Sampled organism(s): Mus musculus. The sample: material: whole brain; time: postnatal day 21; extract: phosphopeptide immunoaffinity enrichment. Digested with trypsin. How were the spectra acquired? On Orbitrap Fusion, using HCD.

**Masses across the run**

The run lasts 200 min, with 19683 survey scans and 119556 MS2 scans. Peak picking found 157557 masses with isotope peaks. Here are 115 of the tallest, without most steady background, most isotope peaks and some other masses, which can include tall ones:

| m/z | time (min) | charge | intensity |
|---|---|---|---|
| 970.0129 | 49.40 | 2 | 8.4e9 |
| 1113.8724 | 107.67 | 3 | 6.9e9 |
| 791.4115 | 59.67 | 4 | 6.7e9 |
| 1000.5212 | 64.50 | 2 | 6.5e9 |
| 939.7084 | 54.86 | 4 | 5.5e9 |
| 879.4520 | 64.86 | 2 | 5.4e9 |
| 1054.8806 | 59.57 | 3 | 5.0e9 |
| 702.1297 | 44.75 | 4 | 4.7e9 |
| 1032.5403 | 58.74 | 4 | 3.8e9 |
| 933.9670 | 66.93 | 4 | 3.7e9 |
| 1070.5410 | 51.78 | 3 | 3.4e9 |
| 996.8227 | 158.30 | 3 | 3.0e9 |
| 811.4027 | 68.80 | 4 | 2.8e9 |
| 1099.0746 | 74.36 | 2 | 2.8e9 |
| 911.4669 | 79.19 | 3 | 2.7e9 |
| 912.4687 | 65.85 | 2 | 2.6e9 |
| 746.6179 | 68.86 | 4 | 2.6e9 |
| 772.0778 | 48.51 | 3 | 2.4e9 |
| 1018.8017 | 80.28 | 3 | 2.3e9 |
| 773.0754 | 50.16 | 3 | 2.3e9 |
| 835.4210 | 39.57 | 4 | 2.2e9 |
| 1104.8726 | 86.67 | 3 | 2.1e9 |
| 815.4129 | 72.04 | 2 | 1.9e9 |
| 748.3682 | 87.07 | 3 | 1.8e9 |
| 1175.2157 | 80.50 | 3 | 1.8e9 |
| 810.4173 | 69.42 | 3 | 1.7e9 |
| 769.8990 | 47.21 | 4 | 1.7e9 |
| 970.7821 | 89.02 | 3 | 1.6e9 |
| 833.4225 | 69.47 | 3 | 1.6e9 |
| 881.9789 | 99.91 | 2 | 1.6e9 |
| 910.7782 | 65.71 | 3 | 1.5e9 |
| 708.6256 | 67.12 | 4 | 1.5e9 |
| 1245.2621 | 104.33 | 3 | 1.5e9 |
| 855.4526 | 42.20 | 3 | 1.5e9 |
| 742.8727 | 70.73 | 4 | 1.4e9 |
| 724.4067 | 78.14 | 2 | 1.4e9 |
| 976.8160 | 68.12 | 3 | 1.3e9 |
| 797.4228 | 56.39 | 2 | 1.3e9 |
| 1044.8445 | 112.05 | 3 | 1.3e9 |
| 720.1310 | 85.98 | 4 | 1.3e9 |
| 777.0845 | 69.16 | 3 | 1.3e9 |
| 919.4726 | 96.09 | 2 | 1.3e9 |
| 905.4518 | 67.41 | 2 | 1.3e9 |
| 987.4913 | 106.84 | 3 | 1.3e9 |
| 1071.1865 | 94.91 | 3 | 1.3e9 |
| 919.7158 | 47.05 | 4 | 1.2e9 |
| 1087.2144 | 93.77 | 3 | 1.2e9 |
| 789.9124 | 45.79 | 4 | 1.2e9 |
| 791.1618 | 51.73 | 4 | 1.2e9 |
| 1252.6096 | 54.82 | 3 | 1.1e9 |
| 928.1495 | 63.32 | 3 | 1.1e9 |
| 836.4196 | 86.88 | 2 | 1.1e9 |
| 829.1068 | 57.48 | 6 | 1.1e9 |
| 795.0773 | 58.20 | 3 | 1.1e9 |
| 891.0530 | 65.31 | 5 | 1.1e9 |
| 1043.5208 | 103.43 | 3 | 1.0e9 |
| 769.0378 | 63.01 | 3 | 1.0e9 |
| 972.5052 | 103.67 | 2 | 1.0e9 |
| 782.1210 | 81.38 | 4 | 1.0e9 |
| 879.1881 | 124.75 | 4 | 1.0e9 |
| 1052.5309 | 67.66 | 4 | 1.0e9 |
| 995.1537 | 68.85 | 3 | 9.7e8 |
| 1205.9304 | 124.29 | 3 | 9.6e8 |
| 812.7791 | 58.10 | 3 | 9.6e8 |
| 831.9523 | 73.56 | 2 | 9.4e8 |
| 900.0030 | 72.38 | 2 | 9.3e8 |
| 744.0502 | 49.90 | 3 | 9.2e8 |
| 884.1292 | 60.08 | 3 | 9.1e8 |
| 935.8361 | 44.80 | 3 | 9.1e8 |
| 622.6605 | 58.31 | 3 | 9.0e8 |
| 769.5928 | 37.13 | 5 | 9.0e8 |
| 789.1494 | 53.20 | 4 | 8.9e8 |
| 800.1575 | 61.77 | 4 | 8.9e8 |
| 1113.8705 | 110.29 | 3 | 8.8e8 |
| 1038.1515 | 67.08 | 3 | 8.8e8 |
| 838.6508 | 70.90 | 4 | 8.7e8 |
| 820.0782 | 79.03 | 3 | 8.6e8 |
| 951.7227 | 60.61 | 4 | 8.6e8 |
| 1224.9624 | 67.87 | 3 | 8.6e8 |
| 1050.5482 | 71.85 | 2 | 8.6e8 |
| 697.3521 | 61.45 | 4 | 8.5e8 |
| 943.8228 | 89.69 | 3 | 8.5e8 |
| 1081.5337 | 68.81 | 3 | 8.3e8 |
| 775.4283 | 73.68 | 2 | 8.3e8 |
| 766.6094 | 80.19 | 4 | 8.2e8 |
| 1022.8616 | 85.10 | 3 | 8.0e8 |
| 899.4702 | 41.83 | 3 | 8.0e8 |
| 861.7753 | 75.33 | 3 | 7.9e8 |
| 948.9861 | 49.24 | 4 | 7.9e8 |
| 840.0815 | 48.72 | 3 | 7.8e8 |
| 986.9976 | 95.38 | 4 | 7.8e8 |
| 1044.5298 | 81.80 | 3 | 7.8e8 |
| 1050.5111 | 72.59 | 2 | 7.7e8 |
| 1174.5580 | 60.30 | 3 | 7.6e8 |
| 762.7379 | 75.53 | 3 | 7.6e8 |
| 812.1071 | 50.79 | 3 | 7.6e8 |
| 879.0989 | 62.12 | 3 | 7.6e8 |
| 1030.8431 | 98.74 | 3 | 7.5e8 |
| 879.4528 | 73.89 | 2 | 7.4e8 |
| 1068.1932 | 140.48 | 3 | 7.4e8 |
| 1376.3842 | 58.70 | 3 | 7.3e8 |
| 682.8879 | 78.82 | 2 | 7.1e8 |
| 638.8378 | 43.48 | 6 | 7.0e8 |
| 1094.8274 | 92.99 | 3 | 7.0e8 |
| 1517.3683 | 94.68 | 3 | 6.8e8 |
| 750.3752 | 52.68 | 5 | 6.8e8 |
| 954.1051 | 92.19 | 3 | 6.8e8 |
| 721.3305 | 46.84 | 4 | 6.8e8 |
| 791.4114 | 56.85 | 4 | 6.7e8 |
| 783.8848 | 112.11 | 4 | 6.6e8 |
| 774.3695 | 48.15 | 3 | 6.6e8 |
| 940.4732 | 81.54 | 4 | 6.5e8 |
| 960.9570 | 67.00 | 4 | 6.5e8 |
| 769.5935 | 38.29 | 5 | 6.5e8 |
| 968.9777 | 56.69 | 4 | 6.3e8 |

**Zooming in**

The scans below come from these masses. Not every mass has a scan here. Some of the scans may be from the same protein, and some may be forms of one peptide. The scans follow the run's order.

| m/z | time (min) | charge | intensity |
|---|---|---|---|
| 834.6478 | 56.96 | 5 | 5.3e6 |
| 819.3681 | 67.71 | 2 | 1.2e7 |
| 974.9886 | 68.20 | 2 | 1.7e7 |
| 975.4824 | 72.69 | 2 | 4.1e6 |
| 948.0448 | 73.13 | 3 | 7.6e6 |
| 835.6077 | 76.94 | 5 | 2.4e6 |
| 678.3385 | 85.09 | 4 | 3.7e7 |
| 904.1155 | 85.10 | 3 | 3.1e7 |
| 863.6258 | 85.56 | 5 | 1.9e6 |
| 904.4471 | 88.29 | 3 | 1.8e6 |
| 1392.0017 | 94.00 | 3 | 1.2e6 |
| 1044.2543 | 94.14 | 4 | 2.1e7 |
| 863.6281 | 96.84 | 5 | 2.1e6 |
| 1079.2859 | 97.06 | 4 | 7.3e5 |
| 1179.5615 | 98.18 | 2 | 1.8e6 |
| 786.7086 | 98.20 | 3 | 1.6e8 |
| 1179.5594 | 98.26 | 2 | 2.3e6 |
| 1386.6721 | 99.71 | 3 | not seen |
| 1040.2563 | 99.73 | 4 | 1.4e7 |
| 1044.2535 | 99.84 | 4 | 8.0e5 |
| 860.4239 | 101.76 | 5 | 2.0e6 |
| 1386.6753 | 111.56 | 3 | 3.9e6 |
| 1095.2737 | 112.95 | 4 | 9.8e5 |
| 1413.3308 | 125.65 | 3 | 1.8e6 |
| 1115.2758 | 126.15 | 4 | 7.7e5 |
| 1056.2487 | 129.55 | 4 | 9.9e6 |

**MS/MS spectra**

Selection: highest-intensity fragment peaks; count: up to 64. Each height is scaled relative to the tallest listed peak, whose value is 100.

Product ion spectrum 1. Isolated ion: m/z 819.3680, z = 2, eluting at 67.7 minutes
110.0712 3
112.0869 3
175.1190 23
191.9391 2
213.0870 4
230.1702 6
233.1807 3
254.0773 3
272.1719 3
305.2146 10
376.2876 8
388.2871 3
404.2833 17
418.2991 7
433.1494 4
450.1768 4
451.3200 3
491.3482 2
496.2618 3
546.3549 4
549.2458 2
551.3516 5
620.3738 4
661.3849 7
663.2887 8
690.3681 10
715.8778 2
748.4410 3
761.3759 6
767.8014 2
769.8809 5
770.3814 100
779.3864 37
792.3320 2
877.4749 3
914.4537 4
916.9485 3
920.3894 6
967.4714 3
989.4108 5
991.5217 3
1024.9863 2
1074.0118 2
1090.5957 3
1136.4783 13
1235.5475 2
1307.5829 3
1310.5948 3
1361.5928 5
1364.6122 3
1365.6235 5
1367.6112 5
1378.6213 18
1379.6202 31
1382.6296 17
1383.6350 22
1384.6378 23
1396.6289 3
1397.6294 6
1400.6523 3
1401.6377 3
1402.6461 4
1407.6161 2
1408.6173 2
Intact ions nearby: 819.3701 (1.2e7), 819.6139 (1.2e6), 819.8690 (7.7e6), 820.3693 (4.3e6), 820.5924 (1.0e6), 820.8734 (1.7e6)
Peak labels:
175.1190  y1
450.1768  y3
549.2458  y4
663.2887  y5
792.3320  y6
920.3894  y7
404.2833  b1
551.3516  b2
433.1494  y3-NH3
989.4108  y8-H3PO4
1136.4783  y9-H3PO4
620.3738  b3-H3PO4
877.4749  b5-H3PO4
991.5217  b6-H3PO4
1090.5957  b7-H3PO4
376.2876  a1
770.3814  prec-H3PO4²⁺
112.0869  Imm-R-NH3
305.2146  intact tag
Peptide: (tmtpro)-VFS(ph)QENVC(cam)DR (99%)
Source protein: Capping protein inhibiting regulator of actin like (Cracdl, E9Q3M9)

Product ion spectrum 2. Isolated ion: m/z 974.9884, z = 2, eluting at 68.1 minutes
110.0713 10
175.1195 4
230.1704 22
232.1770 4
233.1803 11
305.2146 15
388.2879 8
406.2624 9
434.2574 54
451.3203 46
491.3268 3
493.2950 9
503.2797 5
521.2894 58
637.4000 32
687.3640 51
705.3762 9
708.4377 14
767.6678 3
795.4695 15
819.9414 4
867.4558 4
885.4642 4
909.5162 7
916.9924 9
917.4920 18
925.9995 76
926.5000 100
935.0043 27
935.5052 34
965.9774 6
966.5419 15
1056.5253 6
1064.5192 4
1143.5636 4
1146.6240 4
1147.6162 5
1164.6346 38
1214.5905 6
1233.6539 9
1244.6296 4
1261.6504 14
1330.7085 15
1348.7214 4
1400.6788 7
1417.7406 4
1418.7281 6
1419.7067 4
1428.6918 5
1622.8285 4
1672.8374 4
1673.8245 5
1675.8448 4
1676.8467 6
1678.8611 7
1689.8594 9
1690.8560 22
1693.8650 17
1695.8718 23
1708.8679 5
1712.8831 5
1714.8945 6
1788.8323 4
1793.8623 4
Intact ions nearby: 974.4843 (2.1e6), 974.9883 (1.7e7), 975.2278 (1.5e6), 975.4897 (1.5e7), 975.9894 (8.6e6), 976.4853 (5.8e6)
Peak labels:
451.3203  y1
637.4000  y2
708.4377  y3
795.4695  y4
909.5162  y5
966.5419  y6
1164.6346  y8
1428.6918  y10
434.2574  b1
521.2894  b2
1146.6240  y8-H2O
1147.6162  y8-NH3
1233.6539  y9-H3PO4
1330.7085  y10-H3PO4
1417.7406  y11-H3PO4
503.2797  b2-H2O
687.3640  b4-H3PO4
885.4642  b6-H3PO4
1056.5253  b8-H3PO4
1143.5636  b9-H3PO4
1214.5905  b10-H3PO4
1400.6788  b11-H3PO4
406.2624  a1
493.2950  a2
925.9995  prec-H3PO4²⁺
965.9774  prec-H2O²⁺
305.2146  intact tag
926.5000  prec-H3PO4²⁺ 13C
Peptide: (tmtpro)-ESPS(ph)PTGNSAWK(tmtpro) (98%)
Source protein: Capping protein inhibiting regulator of actin like (Cracdl, E9Q3M9)

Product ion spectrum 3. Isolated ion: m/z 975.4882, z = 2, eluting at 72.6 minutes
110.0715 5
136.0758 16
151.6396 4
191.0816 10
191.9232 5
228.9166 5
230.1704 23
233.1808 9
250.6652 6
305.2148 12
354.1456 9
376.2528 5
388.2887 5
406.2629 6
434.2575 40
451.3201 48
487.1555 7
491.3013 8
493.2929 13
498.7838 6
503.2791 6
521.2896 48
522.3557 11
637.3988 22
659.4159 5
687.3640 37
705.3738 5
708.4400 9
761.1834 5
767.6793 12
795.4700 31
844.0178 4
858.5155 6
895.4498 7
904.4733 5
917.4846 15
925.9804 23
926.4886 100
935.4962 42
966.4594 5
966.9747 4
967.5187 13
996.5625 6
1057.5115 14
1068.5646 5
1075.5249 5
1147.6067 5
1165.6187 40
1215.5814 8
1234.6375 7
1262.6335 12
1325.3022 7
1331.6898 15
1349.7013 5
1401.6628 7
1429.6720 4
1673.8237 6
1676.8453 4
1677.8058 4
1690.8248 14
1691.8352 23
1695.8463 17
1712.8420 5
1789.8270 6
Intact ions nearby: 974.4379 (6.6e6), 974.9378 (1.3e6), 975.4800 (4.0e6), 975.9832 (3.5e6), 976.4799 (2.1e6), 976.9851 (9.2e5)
Against scan 2, the neutral mass is about 1.00 Da heavier. The peaks in common include that scan's b1, b2, y1, y2, y3 and y4. Shifted by that mass: scan 2's y10 to 1429.6720.
Peak labels:
451.3201  y1
637.3988  y2
708.4400  y3
795.4700  y4
967.5187  y6
1429.6720  y10
434.2575  b1
521.2896  b2
705.3738  b4
1147.6067  y8-H3PO4
1234.6375  y9-H3PO4
1331.6898  y10-H3PO4
503.2791  b2-H2O
687.3640  b4-H2O
1057.5115  b8-H3PO4
1215.5814  b10-H3PO4
1401.6628  b11-H3PO4
406.2629  a1
493.2929  a2
926.4886  prec-H3PO4²⁺
966.9747  prec-NH3²⁺
305.2148  intact tag
Peptide: (tmtpro)-ESPSPT(ph)GN(deam)SAWK(tmtpro) (90%)
Source protein: Capping protein inhibiting regulator of actin like (Cracdl, E9Q3M9)

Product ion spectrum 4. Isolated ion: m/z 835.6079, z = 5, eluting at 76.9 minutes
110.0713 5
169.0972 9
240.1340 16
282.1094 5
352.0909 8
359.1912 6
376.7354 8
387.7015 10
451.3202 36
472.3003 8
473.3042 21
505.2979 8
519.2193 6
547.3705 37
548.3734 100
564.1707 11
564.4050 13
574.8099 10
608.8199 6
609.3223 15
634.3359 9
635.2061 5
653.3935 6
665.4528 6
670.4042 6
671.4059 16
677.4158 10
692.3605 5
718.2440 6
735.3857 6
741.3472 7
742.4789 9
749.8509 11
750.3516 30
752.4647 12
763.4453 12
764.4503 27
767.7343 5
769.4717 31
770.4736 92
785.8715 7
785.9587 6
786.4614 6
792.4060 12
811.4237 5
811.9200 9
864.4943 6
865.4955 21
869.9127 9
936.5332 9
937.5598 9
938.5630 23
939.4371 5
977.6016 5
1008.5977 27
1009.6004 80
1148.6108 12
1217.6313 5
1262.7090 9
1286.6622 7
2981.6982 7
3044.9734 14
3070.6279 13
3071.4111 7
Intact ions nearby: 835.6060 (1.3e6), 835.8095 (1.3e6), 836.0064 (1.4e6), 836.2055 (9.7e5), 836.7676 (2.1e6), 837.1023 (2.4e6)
Peak labels:
451.3202  y1
564.4050  y2
665.4528  y3
977.6016  y7
505.2979  b2
634.3359  b3
735.3857  b4
792.4060  b5
939.4371  b6
110.0713  Imm-H
Peptide: (tmtpro)-AEETGM(ox)SSEDDGLPRS(ph)PPEM(ox)SLLHDVGPGTTIK(tmtpro) (35%) / (tmtpro)-AEETGM(ox)S(ph)SEDDGLPRSPPEM(ox)SLLHDVGPGTTIK(tmtpro) (25%) / (tmtpro)-AEETGM(ox)SS(ph)EDDGLPRSPPEM(ox)SLLHDVGPGTTIK(tmtpro) (20%) / (tmtpro)-AEETGM(ox)SSEDDGLPRSPPEM(ox)S(ph)LLHDVGPGTTIK(tmtpro) (10%)
The peaks do not settle the modification site.
Source protein: Capping protein inhibiting regulator of actin like (Cracdl, E9Q3M9)

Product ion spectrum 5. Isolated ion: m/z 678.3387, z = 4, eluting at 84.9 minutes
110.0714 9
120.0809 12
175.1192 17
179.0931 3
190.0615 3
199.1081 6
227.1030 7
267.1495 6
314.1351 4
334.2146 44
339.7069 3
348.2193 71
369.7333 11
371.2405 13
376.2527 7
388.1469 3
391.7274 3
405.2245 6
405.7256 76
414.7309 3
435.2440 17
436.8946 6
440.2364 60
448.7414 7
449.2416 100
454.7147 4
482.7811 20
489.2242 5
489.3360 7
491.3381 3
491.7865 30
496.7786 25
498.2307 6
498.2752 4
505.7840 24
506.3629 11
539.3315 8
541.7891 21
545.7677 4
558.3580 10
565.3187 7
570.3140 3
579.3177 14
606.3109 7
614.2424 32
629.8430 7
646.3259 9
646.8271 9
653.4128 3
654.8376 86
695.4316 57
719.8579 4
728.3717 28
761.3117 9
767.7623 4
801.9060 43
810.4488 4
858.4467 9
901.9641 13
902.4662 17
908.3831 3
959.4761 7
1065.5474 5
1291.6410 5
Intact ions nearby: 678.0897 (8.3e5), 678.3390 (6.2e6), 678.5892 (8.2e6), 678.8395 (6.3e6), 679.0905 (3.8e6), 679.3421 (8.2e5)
Peak labels:
175.1192  y1
371.2405  y3
695.4316  y6
348.2193  y6²⁺
498.2752  y9²⁺
541.7891  y10²⁺
606.3109  y11²⁺
654.8376  y12²⁺
436.8946  y12³⁺
728.3717  y13²⁺
801.9060  y14²⁺
858.4467  y15²⁺
901.9641  y16²⁺
959.4761  y17²⁺
376.2527  b1
489.3360  b2
454.7147  b5²⁺
498.2307  b6²⁺
339.7069  y6-NH3²⁺
1065.5474  y10-NH3
1291.6410  y12-NH3
646.3259  y12-NH3²⁺
719.8579  y13-NH3²⁺
558.3580  b3-H3PO4
449.2416  b6-H3PO4²⁺
489.2242  b6-H2O²⁺
505.7840  b7-H3PO4²⁺
545.7677  b7-H2O²⁺
579.3177  b8-H3PO4²⁺
199.1081  int. PE-CO
227.1030  int. PE
314.1351  int. PES
388.1469  int. SGQD
614.2424  int. PESGQD
110.0714  Imm-H
120.0809  Imm-F
646.8271  y12-NH3²⁺ 13C
902.4662  y16²⁺ 13C
Peptide: (tmtpro)-ALS(ph)HDSIFFPESGQDPARPVR (99%)
Source protein: Capping protein inhibiting regulator of actin like (Cracdl, E9Q3M9)

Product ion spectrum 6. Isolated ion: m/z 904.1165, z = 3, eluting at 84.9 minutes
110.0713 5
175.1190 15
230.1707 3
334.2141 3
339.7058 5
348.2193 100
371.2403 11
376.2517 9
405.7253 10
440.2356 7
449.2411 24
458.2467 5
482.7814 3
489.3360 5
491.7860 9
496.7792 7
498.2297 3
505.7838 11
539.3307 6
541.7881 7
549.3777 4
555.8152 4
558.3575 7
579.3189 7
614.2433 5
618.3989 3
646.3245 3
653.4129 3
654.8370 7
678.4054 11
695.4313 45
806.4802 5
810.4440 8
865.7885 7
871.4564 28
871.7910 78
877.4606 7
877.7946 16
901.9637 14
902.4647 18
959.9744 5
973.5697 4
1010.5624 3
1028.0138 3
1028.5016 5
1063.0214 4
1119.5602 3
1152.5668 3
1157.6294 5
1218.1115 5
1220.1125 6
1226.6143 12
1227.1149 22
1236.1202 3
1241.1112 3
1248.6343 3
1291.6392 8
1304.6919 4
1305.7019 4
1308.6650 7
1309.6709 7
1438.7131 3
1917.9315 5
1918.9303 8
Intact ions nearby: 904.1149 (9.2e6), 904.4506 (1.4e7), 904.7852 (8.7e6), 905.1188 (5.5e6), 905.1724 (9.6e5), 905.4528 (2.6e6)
The same neutral mass as scan 5, at another charge and at about the same time. The peaks in common include scan 5's b6²⁺, y1, y3, y6, y6²⁺, y10²⁺, y12²⁺ and y16²⁺.
Peak labels:
175.1190  y1
371.2403  y3
695.4313  y6
348.2193  y6²⁺
541.7881  y10²⁺
1308.6650  y12
654.8370  y12²⁺
901.9637  y16²⁺
1917.9315  y17
1028.0138  y18²⁺
376.2517  b1
489.3360  b2
498.2297  b6²⁺
678.4054  y6-NH3
339.7058  y6-NH3²⁺
1291.6392  y12-NH3
646.3245  y12-NH3²⁺
1438.7131  y13-NH3
558.3575  b3-H3PO4
449.2411  b6-H3PO4²⁺
1010.5624  b7-H3PO4
505.7838  b7-H3PO4²⁺
1157.6294  b8-H3PO4
579.3189  b8-H3PO4²⁺
1304.6919  b9-H3PO4
871.4564  prec-H3PO4³⁺
614.2433  int. PESGQD
110.0713  Imm-H
871.7910  prec-H3PO4³⁺ 13C
902.4647  y16²⁺ 13C
1305.7019  b9-H3PO4 13C
1309.6709  y12 13C
1918.9303  y17 13C
Peptide: (tmtpro)-ALS(ph)HDSIFFPESGQDPARPVR (99%)
Source protein: Capping protein inhibiting regulator of actin like (Cracdl, E9Q3M9)

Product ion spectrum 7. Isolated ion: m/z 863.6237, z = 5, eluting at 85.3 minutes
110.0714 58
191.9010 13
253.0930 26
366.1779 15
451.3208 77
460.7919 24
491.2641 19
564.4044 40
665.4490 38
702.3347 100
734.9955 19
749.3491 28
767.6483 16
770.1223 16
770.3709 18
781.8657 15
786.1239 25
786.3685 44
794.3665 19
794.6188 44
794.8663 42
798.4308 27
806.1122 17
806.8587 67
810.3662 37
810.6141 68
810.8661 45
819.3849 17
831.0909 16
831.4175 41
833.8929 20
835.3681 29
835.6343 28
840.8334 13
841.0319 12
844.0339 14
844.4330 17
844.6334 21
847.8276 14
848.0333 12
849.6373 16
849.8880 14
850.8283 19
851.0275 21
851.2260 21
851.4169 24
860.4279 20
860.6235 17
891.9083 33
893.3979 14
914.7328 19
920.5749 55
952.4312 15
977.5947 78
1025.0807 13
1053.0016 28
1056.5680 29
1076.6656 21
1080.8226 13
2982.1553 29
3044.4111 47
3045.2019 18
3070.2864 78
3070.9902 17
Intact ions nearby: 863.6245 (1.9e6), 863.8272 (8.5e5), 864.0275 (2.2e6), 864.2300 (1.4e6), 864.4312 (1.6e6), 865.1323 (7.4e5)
Peak labels:
451.3208  y1
564.4044  y2
665.4490  y3
920.5749  y6
460.7919  y6²⁺
977.5947  y7
1076.6656  y8
1056.5680  y17²⁺
749.3491  b11²⁺
806.8587  b12²⁺
835.3681  b13²⁺
891.9083  b14²⁺
734.9955  b17³⁺
1053.0016  b17-H3PO4²⁺
844.0339  prec-H3PO4⁵⁺
850.8283  prec-CH4SO⁵⁺
366.1779  int. LHD
110.0714  Imm-H
851.0275  prec-CH4SO⁵⁺ 13C
851.2260  prec-CH4SO⁵⁺ 13C2
Peptide: (tmtpro)-RAEETGMSSEDDGLPRS(ph)PPEM(ox)SLLHDVGPGTTIK(tmtpro) (90%)
Source protein: Capping protein inhibiting regulator of actin like (Cracdl, E9Q3M9)

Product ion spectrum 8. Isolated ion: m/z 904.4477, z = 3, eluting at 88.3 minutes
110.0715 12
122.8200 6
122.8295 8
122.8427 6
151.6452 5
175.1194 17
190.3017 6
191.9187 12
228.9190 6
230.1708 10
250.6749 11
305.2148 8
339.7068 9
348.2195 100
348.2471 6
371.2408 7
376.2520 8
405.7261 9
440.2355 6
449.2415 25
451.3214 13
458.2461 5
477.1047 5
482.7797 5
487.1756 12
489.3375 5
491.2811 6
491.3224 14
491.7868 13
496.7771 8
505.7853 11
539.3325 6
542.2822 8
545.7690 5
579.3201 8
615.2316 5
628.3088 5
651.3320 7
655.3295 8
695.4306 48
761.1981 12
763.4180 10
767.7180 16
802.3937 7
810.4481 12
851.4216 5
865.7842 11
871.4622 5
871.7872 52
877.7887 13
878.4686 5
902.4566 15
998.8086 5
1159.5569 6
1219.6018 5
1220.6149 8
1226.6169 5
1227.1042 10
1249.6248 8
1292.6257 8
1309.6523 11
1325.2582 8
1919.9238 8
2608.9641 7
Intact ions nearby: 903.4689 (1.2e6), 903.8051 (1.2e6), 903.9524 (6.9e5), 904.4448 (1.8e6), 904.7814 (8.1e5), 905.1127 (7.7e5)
Peak labels:
175.1194  y1
371.2408  y3
695.4306  y6
348.2195  y6²⁺
376.2520  b1
489.3375  b2
628.3088  b8²⁺
339.7068  y6-NH3²⁺
449.2415  b6-H3PO4²⁺
505.7853  b7-H3PO4²⁺
545.7690  b7-H2O²⁺
579.3201  b8-H3PO4²⁺
871.4622  prec-H3PO4³⁺
110.0715  Imm-H
305.2148  intact tag
Peptide: (tmtpro)-ALS(ph)HDSIFFPESGQDPARPVR via the M+1 peak (50%) / (tmtpro)-ALSHDS(ph)IFFPESGQDPARPVR via the M+1 peak (35%) / something unlisted (15%)
The peaks do not settle the modification site.
Source protein: Capping protein inhibiting regulator of actin like (Cracdl, E9Q3M9)

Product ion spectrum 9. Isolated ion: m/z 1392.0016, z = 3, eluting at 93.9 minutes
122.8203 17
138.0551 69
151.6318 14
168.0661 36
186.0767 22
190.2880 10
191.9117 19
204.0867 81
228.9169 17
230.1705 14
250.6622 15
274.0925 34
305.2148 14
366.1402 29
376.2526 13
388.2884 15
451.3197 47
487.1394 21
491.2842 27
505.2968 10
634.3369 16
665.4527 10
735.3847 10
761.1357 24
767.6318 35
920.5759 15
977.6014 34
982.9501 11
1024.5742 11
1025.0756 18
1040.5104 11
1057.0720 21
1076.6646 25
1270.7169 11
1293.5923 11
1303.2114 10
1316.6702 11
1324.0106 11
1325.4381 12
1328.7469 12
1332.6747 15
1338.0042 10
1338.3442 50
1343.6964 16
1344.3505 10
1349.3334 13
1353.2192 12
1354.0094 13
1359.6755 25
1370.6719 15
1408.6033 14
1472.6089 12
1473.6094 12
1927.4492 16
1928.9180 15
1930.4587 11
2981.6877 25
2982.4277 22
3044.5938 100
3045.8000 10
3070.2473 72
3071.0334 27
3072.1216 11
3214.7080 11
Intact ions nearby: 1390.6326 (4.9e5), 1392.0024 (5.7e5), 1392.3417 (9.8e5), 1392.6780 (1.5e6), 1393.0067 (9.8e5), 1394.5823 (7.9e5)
Relative to scan 7, the neutral mass is about 140.10 Da lighter. The peaks in common include that scan's y1, y3, y6, y7 and y8.
Peak labels:
451.3197  y1
665.4527  y3
920.5759  y6
977.6014  y7
1076.6646  y8
1328.7469  y10
376.2526  b1
505.2968  b2
634.3369  b3
735.3847  b4
1472.6089  b11
1408.6033  b11-CH4SO
982.9501  b16-H3PO4²⁺
1370.6719  prec-CH4SO³⁺
305.2148  intact tag
1473.6094  b11 13C
Peptide: (tmtpro)-AEETGM(ox)SSEDDGLPRS(ph)PPEM(ox)SLLHDVGPGTTIK(tmtpro) (80%) / something unlisted (20%)
Source protein: Capping protein inhibiting regulator of actin like (Cracdl, E9Q3M9), if the peptide is right

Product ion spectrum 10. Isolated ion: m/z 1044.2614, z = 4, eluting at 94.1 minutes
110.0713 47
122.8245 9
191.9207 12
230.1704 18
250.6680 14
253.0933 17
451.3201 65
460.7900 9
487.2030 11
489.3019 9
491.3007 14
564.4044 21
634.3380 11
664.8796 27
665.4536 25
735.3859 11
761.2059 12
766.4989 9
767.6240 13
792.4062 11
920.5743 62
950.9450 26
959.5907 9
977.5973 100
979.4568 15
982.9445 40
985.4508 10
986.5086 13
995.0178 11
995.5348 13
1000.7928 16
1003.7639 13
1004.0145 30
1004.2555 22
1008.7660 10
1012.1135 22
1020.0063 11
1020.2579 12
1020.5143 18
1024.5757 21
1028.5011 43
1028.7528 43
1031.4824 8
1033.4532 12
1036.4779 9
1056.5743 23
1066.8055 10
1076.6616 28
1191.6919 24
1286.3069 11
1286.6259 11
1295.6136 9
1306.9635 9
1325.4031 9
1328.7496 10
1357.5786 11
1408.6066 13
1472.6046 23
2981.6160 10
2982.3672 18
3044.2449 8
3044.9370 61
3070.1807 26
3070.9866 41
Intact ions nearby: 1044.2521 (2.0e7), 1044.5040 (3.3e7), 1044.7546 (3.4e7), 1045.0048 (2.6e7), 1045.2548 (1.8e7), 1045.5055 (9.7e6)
Relative to scan 7, the neutral mass is about 140.07 Da lighter. Shared peaks include scan 7's y1, y2, y3, y6, y6²⁺, y7, y8 and y17²⁺.
Peak labels:
451.3201  y1
564.4044  y2
665.4536  y3
766.4989  y4
920.5743  y6
460.7900  y6²⁺
977.5973  y7
489.3019  y7²⁺
1076.6616  y8
1191.6919  y9
1328.7496  y10
664.8796  y10²⁺
1056.5743  y17²⁺
634.3380  b3
735.3859  b4
792.4062  b5
1357.5786  b10
1472.6046  b11
1033.4532  b25³⁺
959.5907  y7-H2O
1024.5757  y17-CH4SO²⁺
1408.6066  b11-CH4SO
982.9445  b16-H3PO4²⁺
1031.4824  b17-H3PO4²⁺
253.0933  int. HD
110.0713  Imm-H
Peptide: (tmtpro)-AEETGM(ox)SSEDDGLPRS(ph)PPEM(ox)SLLHDVGPGTTIK(tmtpro) (98%)
Source protein: Capping protein inhibiting regulator of actin like (Cracdl, E9Q3M9)

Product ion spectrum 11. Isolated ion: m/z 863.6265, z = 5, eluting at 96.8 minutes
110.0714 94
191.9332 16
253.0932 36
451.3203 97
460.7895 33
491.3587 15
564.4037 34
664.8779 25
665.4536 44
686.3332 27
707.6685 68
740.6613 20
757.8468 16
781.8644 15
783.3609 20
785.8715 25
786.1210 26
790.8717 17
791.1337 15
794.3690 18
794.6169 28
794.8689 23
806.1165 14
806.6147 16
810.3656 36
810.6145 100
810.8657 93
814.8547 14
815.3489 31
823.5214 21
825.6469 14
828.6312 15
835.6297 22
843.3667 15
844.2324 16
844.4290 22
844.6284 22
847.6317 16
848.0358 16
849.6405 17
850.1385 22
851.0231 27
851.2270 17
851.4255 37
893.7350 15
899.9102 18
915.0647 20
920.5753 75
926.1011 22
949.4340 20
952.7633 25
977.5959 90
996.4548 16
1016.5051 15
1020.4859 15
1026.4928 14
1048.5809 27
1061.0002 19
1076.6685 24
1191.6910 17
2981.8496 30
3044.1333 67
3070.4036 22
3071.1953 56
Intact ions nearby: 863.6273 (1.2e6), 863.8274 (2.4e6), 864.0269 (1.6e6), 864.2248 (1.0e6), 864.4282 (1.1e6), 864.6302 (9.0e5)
Same precursor as scan 7, but 12 min later. A modification may sit on another residue here, which would move the fragments between the two sites. The peaks in common include scan 7's y1, y2, y3, y6, y6²⁺, y7 and y8.
Peak labels:
451.3203  y1
564.4037  y2
665.4536  y3
823.5214  y5
920.5753  y6
460.7895  y6²⁺
977.5959  y7
1076.6685  y8
1191.6910  y9
664.8779  y10²⁺
1048.5809  y17²⁺
814.8547  b12²⁺
843.3667  b13²⁺
899.9102  b14²⁺
1026.4928  b16²⁺
848.0358  b20³⁺
1061.0002  b17-H3PO4²⁺
110.0714  Imm-H
Peptide: (tmtpro)-RAEETGM(ox)SSEDDGLPRS(ph)PPEMSLLHDVGPGTTIK(tmtpro) (90%)
Source protein: Capping protein inhibiting regulator of actin like (Cracdl, E9Q3M9)

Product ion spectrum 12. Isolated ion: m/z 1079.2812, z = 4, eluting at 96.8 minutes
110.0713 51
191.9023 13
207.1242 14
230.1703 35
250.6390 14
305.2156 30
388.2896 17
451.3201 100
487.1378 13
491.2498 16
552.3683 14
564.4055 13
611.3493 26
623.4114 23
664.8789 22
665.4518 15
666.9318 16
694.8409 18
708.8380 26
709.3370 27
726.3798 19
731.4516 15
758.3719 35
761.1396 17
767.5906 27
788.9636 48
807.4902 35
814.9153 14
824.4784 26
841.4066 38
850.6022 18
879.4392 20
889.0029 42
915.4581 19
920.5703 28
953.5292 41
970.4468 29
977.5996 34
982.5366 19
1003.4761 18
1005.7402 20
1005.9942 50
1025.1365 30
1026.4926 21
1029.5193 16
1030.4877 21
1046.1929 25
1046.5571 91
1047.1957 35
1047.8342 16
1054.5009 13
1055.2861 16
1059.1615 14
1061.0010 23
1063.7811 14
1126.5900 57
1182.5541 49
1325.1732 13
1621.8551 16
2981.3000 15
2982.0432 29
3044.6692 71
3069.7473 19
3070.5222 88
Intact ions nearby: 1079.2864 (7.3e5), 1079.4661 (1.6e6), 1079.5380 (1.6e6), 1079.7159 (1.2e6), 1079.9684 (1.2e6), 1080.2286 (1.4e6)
Same neutral mass as scan 11, in a different charge state and at about the same time. The peaks in common include scan 11's b16²⁺, y1, y2, y3, y6, y7 and y10²⁺.
Peak labels:
451.3201  y1
564.4055  y2
665.4518  y3
920.5703  y6
977.5996  y7
664.8789  y10²⁺
1182.5541  b8
1026.4926  b16²⁺
1061.0010  b17-H3PO4²⁺
110.0713  Imm-H
305.2156  intact tag
Peptide: (tmtpro)-RAEETGM(ox)SSEDDGLPRS(ph)PPEMSLLHDVGPGTTIK(tmtpro) (70%) / (tmtpro)-RAEETGM(ox)S(ph)SEDDGLPRSPPEMSLLHDVGPGTTIK(tmtpro) (5%) / (tmtpro)-RAEETGM(ox)SS(ph)EDDGLPRSPPEMSLLHDVGPGTTIK(tmtpro) (5%) / something unlisted (20%)
The peaks do not settle the modification site.
Source protein: Capping protein inhibiting regulator of actin like (Cracdl, E9Q3M9), if the peptide is right

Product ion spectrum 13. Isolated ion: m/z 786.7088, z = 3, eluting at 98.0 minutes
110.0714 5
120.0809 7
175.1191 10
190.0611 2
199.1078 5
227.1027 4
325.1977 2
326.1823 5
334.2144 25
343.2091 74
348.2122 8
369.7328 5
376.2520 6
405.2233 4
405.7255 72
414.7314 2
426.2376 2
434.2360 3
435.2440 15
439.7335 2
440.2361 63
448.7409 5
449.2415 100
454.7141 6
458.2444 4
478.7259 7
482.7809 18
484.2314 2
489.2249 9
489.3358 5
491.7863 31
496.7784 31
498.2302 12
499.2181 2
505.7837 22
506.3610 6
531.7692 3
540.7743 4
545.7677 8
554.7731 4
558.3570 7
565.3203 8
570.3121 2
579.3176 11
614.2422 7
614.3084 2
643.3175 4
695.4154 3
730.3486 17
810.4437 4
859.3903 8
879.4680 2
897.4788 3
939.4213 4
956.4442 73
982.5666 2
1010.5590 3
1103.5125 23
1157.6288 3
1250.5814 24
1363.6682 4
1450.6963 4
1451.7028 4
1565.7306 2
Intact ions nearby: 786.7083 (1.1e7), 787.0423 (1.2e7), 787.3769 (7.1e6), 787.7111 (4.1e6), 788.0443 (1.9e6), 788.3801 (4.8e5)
Compared with scan 5, the neutral mass is about 352.22 Da lighter. Shared peaks include scan 5's b1, b2, b5²⁺, b6²⁺ and y1. Shifted by that mass, divided by the ion's charge: scan 5's y6 to 343.2091 (y3 here), y12²⁺ to 478.7259 (y9²⁺ here).
Peak labels:
175.1191  y1
343.2091  y3
643.3175  y6
730.3486  y7
859.3903  y8
956.4442  y9
478.7259  y9²⁺
1103.5125  y10
1250.5814  y11
1363.6682  y12
1450.6963  y13
1565.7306  y14
376.2520  b1
489.3358  b2
454.7141  b5²⁺
498.2302  b6²⁺
554.7731  b7²⁺
325.1977  y3-H2O
326.1823  y3-NH3
939.4213  y9-NH3
558.3570  b3-H3PO4
695.4154  b4-H3PO4
348.2122  b4-H3PO4²⁺
810.4437  b5-H3PO4
405.7255  b5-H3PO4²⁺
897.4788  b6-H3PO4
449.2415  b6-H3PO4²⁺
489.2249  b6-H2O²⁺
1010.5590  b7-H3PO4
505.7837  b7-H3PO4²⁺
545.7677  b7-H2O²⁺
1157.6288  b8-H3PO4
579.3176  b8-H3PO4²⁺
199.1078  int. PE-CO
227.1027  int. PE
499.2181  int. PESGQ
614.2422  int. PESGQD
110.0714  Imm-H
120.0809  Imm-F
1451.7028  y13 13C
Peptide: (tmtpro)-ALS(ph)HDSIFFPESGQDPAR (99%)
Source protein: Capping protein inhibiting regulator of actin like (Cracdl, E9Q3M9)

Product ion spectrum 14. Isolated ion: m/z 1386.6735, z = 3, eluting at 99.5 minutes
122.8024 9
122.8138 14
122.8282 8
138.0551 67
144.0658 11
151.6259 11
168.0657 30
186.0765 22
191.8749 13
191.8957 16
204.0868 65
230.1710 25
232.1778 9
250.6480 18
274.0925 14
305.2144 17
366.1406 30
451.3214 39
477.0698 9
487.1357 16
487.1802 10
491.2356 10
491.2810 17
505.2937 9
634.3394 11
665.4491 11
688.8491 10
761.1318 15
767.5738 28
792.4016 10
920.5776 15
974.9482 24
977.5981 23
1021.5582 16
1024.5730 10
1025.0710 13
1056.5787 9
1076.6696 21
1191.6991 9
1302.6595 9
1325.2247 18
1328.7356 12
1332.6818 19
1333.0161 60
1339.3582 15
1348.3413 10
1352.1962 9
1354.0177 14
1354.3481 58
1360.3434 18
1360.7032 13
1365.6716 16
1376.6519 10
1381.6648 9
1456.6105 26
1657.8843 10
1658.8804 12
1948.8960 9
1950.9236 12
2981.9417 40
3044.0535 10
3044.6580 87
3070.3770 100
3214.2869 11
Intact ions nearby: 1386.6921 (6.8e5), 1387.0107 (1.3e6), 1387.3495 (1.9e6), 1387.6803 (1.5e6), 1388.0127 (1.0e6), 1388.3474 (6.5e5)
Relative to scan 10, this peptide measures about 16.02 Da lighter. Recurring here: scan 10's y1, y3, y6, y7, y8, y9, y10 and y17²⁺. Moved by the same mass: scan 10's b11 to 1456.6105.
Peak labels:
451.3214  y1
665.4491  y3
920.5776  y6
977.5981  y7
1076.6696  y8
1191.6991  y9
1328.7356  y10
1056.5787  y17²⁺
505.2937  b2
634.3394  b3
792.4016  b5
1456.6105  b11
1024.5730  y17-CH4SO²⁺
1948.8960  b16-H3PO4
974.9482  b16-H3PO4²⁺
1354.0177  prec-H3PO4³⁺
305.2144  intact tag
1025.0710  y17-CH4SO²⁺ 13C
1354.3481  prec-H3PO4³⁺ 13C
Peptide: (tmtpro)-AEETGMSSEDDGLPRS(ph)PPEM(ox)SLLHDVGPGTTIK(tmtpro) (85%) / something unlisted (15%)
Source protein: Capping protein inhibiting regulator of actin like (Cracdl, E9Q3M9)

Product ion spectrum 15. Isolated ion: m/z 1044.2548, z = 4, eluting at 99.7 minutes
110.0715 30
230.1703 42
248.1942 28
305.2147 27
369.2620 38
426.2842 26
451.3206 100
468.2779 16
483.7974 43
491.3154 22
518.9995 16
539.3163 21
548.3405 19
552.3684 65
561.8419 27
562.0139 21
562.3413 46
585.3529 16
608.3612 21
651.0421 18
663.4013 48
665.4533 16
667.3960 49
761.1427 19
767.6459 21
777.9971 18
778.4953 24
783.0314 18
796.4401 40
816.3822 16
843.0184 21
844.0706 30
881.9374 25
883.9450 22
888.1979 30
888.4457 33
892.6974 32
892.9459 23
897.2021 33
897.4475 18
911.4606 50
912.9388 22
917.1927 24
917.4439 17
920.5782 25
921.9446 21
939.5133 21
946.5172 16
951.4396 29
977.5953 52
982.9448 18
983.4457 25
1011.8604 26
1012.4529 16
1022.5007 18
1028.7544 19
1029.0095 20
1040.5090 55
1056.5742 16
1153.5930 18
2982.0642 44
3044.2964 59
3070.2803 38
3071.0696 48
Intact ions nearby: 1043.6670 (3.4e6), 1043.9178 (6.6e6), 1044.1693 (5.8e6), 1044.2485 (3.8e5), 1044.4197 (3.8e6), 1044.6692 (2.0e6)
Peak labels:
451.3206  y1
665.4533  y3
920.5782  y6
977.5953  y7
1056.5742  y17²⁺
982.9448  b16-H3PO4²⁺
110.0715  Imm-H
305.2147  intact tag
983.4457  b16-H3PO4²⁺ 13C
Peptide: (tmtpro)-AEET(ph)GM(ox)SSEDDGLPRSPPEM(ox)SLLHDVGPGTTIK(tmtpro) (25%) / (tmtpro)-AEETGM(ox)SSEDDGLPRS(ph)PPEM(ox)SLLHDVGPGTTIK(tmtpro) (20%) / (tmtpro)-AEETGM(ox)S(ph)SEDDGLPRSPPEM(ox)SLLHDVGPGTTIK(tmtpro) (5%) / something unlisted (50%)
The peaks do not settle the modification site.
Source protein: Capping protein inhibiting regulator of actin like (Cracdl, E9Q3M9), if the peptide is right

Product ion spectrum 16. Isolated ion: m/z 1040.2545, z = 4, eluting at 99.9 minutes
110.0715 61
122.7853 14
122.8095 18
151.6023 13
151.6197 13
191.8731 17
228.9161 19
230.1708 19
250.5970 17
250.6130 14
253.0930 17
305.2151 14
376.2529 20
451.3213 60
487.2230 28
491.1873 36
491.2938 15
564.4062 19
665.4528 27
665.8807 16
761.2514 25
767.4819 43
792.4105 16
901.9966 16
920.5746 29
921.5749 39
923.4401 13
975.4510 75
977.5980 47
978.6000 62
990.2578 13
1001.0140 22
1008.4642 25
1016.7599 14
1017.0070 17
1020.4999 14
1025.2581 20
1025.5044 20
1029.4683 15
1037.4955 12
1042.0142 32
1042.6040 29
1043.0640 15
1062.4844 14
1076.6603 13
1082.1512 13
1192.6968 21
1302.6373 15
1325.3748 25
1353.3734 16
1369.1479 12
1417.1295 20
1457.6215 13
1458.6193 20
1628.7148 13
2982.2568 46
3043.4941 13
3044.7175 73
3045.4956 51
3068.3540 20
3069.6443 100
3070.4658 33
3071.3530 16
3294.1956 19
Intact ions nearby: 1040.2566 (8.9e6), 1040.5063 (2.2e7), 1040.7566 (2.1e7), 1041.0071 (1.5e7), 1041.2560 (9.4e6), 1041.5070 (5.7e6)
Peak labels:
451.3213  y1
564.4062  y2
665.4528  y3
920.5746  y6
977.5980  y7
1076.6603  y8
376.2529  b1
792.4105  b5
3043.4941  y25-H2O
110.0715  Imm-H
305.2151  intact tag
Peptide: (tmtpro)-AEETGMSSEDDGLPRS(ph)PPEM(ox)SLLHDVGPGTTIK(tmtpro) (25%) / (tmtpro)-AEETGM(ox)S(ph)SEDDGLPRSPPEMSLLHDVGPGTTIK(tmtpro) (25%) / (tmtpro)-AEETGMSS(ph)EDDGLPRSPPEM(ox)SLLHDVGPGTTIK(tmtpro) (15%) / (tmtpro)-AEETGMS(ph)SEDDGLPRSPPEM(ox)SLLHDVGPGTTIK(tmtpro) (15%) / something unlisted (20%)
The peaks do not settle the modification site.
Source protein: Capping protein inhibiting regulator of actin like (Cracdl, E9Q3M9), if the peptide is right

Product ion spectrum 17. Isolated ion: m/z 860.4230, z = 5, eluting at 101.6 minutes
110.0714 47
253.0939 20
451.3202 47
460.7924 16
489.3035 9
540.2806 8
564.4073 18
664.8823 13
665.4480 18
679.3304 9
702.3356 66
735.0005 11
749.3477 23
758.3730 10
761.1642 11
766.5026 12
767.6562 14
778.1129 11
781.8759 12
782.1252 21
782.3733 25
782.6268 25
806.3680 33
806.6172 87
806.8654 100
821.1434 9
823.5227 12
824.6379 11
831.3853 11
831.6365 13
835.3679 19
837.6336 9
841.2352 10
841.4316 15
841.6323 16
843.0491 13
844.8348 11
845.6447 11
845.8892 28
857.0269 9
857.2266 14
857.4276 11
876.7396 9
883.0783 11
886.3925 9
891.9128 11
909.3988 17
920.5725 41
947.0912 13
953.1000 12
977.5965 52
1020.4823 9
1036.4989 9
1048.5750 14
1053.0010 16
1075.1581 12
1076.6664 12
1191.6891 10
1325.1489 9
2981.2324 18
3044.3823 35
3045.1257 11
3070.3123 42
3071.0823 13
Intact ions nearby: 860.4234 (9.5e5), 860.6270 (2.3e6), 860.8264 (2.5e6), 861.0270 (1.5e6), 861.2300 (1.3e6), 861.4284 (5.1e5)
Compared with scan 7, the neutral mass is about 16.00 Da lighter. Recurring here: scan 7's b17³⁺, y1, y2, y3, y6, y6²⁺, y7 and y8. Moved by the same mass, divided by the ion's charge: that scan's y17²⁺ to 1048.5750.
Peak labels:
451.3202  y1
564.4073  y2
665.4480  y3
766.5026  y4
823.5227  y5
920.5725  y6
460.7924  y6²⁺
977.5965  y7
489.3035  y7²⁺
1076.6664  y8
1191.6891  y9
664.8823  y10²⁺
1048.5750  y17²⁺
540.2806  b7²⁺
749.3477  b11²⁺
806.8654  b12²⁺
835.3679  b13²⁺
891.9128  b14²⁺
679.3304  b16³⁺
735.0005  b17³⁺
886.3925  b21³⁺
953.1000  b23³⁺
1053.0010  b17-H3PO4²⁺
857.0269  prec-NH3⁵⁺
253.0939  int. HD
110.0714  Imm-H
857.2266  prec-NH3⁵⁺ 13C
857.4276  prec-NH3⁵⁺ 13C2
Peptide: (tmtpro)-RAEETGMSSEDDGLPRS(ph)PPEMSLLHDVGPGTTIK(tmtpro) (98%)
Source protein: Capping protein inhibiting regulator of actin like (Cracdl, E9Q3M9)

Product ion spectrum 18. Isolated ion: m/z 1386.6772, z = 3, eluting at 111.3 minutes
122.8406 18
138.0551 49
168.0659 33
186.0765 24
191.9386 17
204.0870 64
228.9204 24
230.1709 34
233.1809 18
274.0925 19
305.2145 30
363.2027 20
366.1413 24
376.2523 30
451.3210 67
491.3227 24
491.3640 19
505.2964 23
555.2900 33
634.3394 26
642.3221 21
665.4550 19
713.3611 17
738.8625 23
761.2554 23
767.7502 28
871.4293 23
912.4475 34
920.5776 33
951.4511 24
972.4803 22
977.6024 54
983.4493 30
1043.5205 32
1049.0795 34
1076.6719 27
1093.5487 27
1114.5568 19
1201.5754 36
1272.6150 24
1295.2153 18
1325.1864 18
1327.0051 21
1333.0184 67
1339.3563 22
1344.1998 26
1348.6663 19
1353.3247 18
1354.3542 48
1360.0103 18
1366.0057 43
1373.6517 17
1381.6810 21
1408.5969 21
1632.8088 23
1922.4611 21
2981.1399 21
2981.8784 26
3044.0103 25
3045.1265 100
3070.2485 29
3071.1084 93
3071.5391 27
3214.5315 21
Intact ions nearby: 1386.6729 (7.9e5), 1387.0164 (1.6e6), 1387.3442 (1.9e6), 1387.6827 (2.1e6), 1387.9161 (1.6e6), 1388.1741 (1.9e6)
Peak labels:
451.3210  y1
665.4550  y3
920.5776  y6
977.6024  y7
1076.6719  y8
376.2523  b1
505.2964  b2
634.3394  b3
1295.2153  y22-NH3²⁺
305.2145  intact tag
Peptide: (tmtpro)-AEETGM(ox)S(ph)SEDDGLPRSPPEMSLLHDVGPGTTIK(tmtpro) (30%) / (tmtpro)-AEET(ph)GM(ox)SSEDDGLPRSPPEMSLLHDVGPGTTIK(tmtpro) (30%) / (tmtpro)-AEETGM(ox)SS(ph)EDDGLPRSPPEMSLLHDVGPGTTIK(tmtpro) (15%) / (tmtpro)-AEETGM(ox)SSEDDGLPRS(ph)PPEMSLLHDVGPGTTIK(tmtpro) (10%) / something unlisted (15%)
The peaks do not settle the modification site.
Source protein: Capping protein inhibiting regulator of actin like (Cracdl, E9Q3M9)

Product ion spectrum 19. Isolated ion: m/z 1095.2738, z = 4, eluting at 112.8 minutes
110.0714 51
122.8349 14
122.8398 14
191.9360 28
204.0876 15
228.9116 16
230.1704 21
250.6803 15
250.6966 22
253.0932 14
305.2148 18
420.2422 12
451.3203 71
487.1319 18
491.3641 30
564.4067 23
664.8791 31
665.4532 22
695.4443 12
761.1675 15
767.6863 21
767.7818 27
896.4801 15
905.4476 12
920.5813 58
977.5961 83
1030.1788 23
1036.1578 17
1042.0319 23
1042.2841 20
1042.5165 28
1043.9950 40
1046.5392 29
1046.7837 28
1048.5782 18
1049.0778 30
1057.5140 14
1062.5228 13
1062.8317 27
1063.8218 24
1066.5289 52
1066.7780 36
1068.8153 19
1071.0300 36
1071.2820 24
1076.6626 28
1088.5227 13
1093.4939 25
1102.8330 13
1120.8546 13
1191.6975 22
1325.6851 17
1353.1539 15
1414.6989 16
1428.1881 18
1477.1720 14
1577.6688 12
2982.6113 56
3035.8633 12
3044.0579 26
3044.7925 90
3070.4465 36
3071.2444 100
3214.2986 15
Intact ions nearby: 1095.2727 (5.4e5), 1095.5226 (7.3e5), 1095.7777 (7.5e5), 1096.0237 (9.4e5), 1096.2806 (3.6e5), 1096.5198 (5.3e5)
Peak labels:
451.3203  y1
564.4067  y2
665.4532  y3
920.5813  y6
977.5961  y7
1076.6626  y8
1191.6975  y9
664.8791  y10²⁺
1048.5782  y17²⁺
1577.6688  b11
1062.5228  b7-NH3
110.0714  Imm-H
305.2148  intact tag
1049.0778  y17²⁺ 13C
Peptide: (tmtpro)-RAEETGMSS(ph)EDDGLPRS(ph)PPEMSLLHDVGPGTTIK(tmtpro) (40%) / (tmtpro)-RAEETGMS(ph)SEDDGLPRS(ph)PPEMSLLHDVGPGTTIK(tmtpro) (35%) / (tmtpro)-RAEET(ph)GMSSEDDGLPRS(ph)PPEMSLLHDVGPGTTIK(tmtpro) (5%) / something unlisted (20%)
The peaks do not settle the modification site.
Source protein: Capping protein inhibiting regulator of actin like (Cracdl, E9Q3M9)

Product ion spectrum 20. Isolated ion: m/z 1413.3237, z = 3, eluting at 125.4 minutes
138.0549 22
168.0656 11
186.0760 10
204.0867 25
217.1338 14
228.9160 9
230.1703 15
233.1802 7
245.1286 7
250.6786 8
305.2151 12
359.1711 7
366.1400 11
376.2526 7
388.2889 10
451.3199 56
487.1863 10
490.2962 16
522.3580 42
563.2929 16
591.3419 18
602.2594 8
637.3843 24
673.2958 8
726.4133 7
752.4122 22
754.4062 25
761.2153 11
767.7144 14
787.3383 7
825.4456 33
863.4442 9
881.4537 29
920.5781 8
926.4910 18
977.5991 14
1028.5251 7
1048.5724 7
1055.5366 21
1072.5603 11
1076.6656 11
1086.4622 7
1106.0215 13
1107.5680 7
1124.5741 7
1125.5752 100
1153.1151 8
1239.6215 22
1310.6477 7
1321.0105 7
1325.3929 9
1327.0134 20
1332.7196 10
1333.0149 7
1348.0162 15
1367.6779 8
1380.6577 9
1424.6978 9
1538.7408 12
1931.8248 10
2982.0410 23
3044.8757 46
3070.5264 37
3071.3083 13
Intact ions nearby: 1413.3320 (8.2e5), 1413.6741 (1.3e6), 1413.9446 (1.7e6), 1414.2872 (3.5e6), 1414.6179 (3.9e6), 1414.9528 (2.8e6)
Peak labels:
451.3199  y1
920.5781  y6
977.5991  y7
1076.6656  y8
1048.5724  y17²⁺
376.2526  b1
1380.6577  prec-H3PO4³⁺
305.2151  intact tag
Peptide: (tmtpro)-AEETGM(ox)S(ph)SEDDGLPRS(ph)PPEMSLLHDVGPGTTIK(tmtpro) (20%) / (tmtpro)-AEET(ph)GM(ox)SSEDDGLPRS(ph)PPEMSLLHDVGPGTTIK(tmtpro) (15%) / (tmtpro)-AEETGM(ox)SS(ph)EDDGLPRS(ph)PPEMSLLHDVGPGTTIK(tmtpro) (10%) / something unlisted (55%)
The peaks do not settle the modification site.
Source protein: Capping protein inhibiting regulator of actin like (Cracdl, E9Q3M9), if the peptide is right

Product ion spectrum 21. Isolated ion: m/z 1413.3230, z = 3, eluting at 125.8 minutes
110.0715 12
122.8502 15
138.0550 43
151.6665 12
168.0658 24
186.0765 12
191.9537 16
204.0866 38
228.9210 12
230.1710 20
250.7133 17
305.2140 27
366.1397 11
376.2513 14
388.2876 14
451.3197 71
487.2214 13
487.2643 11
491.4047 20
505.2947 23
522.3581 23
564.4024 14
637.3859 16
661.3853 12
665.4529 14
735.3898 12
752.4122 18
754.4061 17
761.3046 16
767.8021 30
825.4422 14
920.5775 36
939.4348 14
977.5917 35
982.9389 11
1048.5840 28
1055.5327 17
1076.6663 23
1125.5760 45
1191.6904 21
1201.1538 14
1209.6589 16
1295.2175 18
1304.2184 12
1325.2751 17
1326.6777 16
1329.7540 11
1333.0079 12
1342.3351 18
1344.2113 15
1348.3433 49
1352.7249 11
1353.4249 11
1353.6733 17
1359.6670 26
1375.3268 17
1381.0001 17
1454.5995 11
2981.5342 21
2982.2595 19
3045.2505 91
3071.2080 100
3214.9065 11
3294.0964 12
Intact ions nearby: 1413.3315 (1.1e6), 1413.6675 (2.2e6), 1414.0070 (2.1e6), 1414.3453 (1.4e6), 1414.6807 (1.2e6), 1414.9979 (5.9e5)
Peak labels:
451.3197  y1
564.4024  y2
665.4529  y3
920.5775  y6
977.5917  y7
1076.6663  y8
1191.6904  y9
1048.5840  y17²⁺
376.2513  b1
505.2947  b2
735.3898  b4
939.4348  b6
1209.6589  y20-H3PO4²⁺
1454.5995  b11-H3PO4
110.0715  Imm-H
305.2140  intact tag
Peptide: (tmtpro)-AEETGM(ox)S(ph)SEDDGLPRS(ph)PPEMSLLHDVGPGTTIK(tmtpro) (35%) / (tmtpro)-AEETGM(ox)SS(ph)EDDGLPRS(ph)PPEMSLLHDVGPGTTIK(tmtpro) (25%) / (tmtpro)-AEETGM(ox)S(ph)SEDDGLPRSPPEMS(ph)LLHDVGPGTTIK(tmtpro) (20%) / (tmtpro)-AEETGM(ox)SS(ph)EDDGLPRSPPEMS(ph)LLHDVGPGTTIK(tmtpro) (10%)
The peaks do not settle the modification site.
Source protein: Capping protein inhibiting regulator of actin like (Cracdl, E9Q3M9)

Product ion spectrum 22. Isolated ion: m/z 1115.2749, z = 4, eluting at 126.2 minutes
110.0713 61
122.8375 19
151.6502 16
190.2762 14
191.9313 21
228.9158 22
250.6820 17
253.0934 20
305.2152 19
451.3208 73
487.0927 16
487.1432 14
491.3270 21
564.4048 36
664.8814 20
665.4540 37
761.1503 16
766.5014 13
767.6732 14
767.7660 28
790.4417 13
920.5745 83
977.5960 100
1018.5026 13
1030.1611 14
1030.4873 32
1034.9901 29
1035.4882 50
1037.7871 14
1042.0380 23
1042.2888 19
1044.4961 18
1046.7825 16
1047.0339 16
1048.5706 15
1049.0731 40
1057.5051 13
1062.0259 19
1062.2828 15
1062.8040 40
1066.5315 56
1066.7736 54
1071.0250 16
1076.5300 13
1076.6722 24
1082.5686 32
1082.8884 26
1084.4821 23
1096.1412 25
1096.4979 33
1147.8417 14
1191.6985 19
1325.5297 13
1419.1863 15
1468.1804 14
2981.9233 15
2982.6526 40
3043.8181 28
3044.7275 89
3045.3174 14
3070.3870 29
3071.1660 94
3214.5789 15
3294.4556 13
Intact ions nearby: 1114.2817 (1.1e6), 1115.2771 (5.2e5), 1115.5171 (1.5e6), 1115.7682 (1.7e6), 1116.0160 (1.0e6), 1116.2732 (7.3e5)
Peak labels:
451.3208  y1
564.4048  y2
665.4540  y3
766.5014  y4
920.5745  y6
977.5960  y7
1076.6722  y8
1191.6985  y9
664.8814  y10²⁺
1048.5706  y17²⁺
790.4417  b4
110.0713  Imm-H
305.2152  intact tag
Peptide: (tmtpro)-RAEETGMS(ph)S(ph)EDDGLPRS(ph)PPEMSLLHDVGPGTTIK(tmtpro) (30%) / (tmtpro)-RAEET(ph)GMSS(ph)EDDGLPRS(ph)PPEMSLLHDVGPGTTIK(tmtpro) (15%) / (tmtpro)-RAEET(ph)GMS(ph)SEDDGLPRS(ph)PPEMSLLHDVGPGTTIK(tmtpro) (15%) / (tmtpro)-RAEETGMS(ph)SEDDGLPRS(ph)PPEMS(ph)LLHDVGPGTTIK(tmtpro) (5%) / something unlisted (35%)
The peaks do not settle the modification site.
Source protein: Capping protein inhibiting regulator of actin like (Cracdl, E9Q3M9), if the peptide is right

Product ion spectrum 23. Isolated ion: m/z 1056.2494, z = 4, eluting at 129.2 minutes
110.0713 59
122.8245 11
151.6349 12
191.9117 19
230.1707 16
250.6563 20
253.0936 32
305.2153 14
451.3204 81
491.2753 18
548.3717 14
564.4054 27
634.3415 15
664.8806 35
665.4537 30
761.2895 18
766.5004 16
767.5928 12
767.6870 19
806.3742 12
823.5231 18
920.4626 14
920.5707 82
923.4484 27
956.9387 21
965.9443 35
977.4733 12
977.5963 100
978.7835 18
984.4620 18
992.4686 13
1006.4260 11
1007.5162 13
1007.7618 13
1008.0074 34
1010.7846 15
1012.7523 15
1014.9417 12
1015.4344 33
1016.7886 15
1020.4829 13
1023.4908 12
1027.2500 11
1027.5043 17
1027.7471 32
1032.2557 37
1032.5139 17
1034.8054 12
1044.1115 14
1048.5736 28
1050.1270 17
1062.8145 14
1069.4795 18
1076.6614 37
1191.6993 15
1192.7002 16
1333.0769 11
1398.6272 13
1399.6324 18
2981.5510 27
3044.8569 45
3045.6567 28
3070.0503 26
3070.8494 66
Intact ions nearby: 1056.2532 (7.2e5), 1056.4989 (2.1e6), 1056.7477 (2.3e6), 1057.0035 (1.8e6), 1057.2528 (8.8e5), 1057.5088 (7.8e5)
Peak labels:
451.3204  y1
564.4054  y2
665.4537  y3
766.5004  y4
823.5231  y5
920.5707  y6
977.5963  y7
1076.6614  y8
1191.6993  y9
664.8806  y10²⁺
1048.5736  y17²⁺
634.3415  b3
923.4484  b6
992.4686  b7-H3PO4
1014.9417  b16-H3PO4²⁺
1398.6272  b23-H3PO4²⁺
110.0713  Imm-H
305.2153  intact tag
1192.7002  y9 13C
Peptide: (tmtpro)-AEETGMS(ph)SEDDGLPRS(ph)PPEMSLLHDVGPGTTIK(tmtpro) (45%) / (tmtpro)-AEETGMSS(ph)EDDGLPRS(ph)PPEMSLLHDVGPGTTIK(tmtpro) (30%) / something unlisted (25%)
The peaks do not settle the modification site.
Source protein: Capping protein inhibiting regulator of actin like (Cracdl, E9Q3M9), if the peptide is right

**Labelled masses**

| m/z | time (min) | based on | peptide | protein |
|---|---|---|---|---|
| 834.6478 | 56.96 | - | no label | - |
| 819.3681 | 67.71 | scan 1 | (tmtpro)-VFS(ph)QENVC(cam)DR | Cracdl |
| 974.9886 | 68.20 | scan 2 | (tmtpro)-ESPS(ph)PTGNSAWK(tmtpro) | Cracdl |
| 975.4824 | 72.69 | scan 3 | (tmtpro)-ESPSPT(ph)GN(deam)SAWK(tmtpro) | Cracdl |
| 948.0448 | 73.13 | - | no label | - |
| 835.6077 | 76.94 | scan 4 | (tmtpro)-AEETGM(ox)SSEDDGLPRS(ph)PPEM(ox)SLLHDVGPGTTIK(tmtpro) (site uncertain) | Cracdl |
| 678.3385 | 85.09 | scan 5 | (tmtpro)-ALS(ph)HDSIFFPESGQDPARPVR | Cracdl |
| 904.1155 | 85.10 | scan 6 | (tmtpro)-ALS(ph)HDSIFFPESGQDPARPVR | Cracdl |
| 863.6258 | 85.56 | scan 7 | (tmtpro)-RAEETGMSSEDDGLPRS(ph)PPEM(ox)SLLHDVGPGTTIK(tmtpro) | Cracdl |
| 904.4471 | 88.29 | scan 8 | (tmtpro)-ALS(ph)HDSIFFPESGQDPARPVR via the M+1 peak (site uncertain) | Cracdl |
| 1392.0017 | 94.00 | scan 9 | (tmtpro)-AEETGM(ox)SSEDDGLPRS(ph)PPEM(ox)SLLHDVGPGTTIK(tmtpro) (uncertain) | Cracdl, if the peptide is right |
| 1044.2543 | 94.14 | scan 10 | (tmtpro)-AEETGM(ox)SSEDDGLPRS(ph)PPEM(ox)SLLHDVGPGTTIK(tmtpro) | Cracdl |
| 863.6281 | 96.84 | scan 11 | (tmtpro)-RAEETGM(ox)SSEDDGLPRS(ph)PPEMSLLHDVGPGTTIK(tmtpro) | Cracdl |
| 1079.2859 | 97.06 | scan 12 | (tmtpro)-RAEETGM(ox)SSEDDGLPRS(ph)PPEMSLLHDVGPGTTIK(tmtpro) (uncertain) | Cracdl, if the peptide is right |
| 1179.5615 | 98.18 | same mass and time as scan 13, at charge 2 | (tmtpro)-ALS(ph)HDSIFFPESGQDPAR | Cracdl |
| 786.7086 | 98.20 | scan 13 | (tmtpro)-ALS(ph)HDSIFFPESGQDPAR | Cracdl |
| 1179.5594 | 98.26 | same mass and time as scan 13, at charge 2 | (tmtpro)-ALS(ph)HDSIFFPESGQDPAR | Cracdl |
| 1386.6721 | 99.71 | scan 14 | (tmtpro)-AEETGMSSEDDGLPRS(ph)PPEM(ox)SLLHDVGPGTTIK(tmtpro) | Cracdl |
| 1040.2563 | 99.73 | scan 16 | (tmtpro)-AEETGMSSEDDGLPRS(ph)PPEM(ox)SLLHDVGPGTTIK(tmtpro) (only a guess) | Cracdl, if the peptide is right |
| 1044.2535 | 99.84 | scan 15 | (tmtpro)-AEET(ph)GM(ox)SSEDDGLPRSPPEM(ox)SLLHDVGPGTTIK(tmtpro) (only a guess) | Cracdl, if the peptide is right |
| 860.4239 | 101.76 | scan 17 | (tmtpro)-RAEETGMSSEDDGLPRS(ph)PPEMSLLHDVGPGTTIK(tmtpro) | Cracdl |
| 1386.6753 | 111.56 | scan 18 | (tmtpro)-AEETGM(ox)S(ph)SEDDGLPRSPPEMSLLHDVGPGTTIK(tmtpro) (site uncertain) | Cracdl |
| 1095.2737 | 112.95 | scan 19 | (tmtpro)-RAEETGMSS(ph)EDDGLPRS(ph)PPEMSLLHDVGPGTTIK(tmtpro) (site uncertain) | Cracdl |
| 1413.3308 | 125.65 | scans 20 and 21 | (tmtpro)-AEETGM(ox)S(ph)SEDDGLPRS(ph)PPEMSLLHDVGPGTTIK(tmtpro) (site uncertain) | Cracdl |
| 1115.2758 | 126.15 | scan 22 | (tmtpro)-RAEETGMS(ph)S(ph)EDDGLPRS(ph)PPEMSLLHDVGPGTTIK(tmtpro) (only a guess) | Cracdl, if the peptide is right |
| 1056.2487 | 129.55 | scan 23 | (tmtpro)-AEETGMS(ph)SEDDGLPRS(ph)PPEMSLLHDVGPGTTIK(tmtpro) (only a guess) | Cracdl, if the peptide is right |

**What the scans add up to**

- Scans 1, 2, 3, 4, 5, 6, 7, 8, 10, 11, 13, 14, 17, 18, 19 and 21: 6 peptides of Capping protein inhibiting regulator of actin like (Cracdl, E9Q3M9). These scans cover residues 44-55, 90-120 and 146-179 of its 1175 residues. Scans 9, 12, 15, 16, 20, 22 and 23 may belong here too.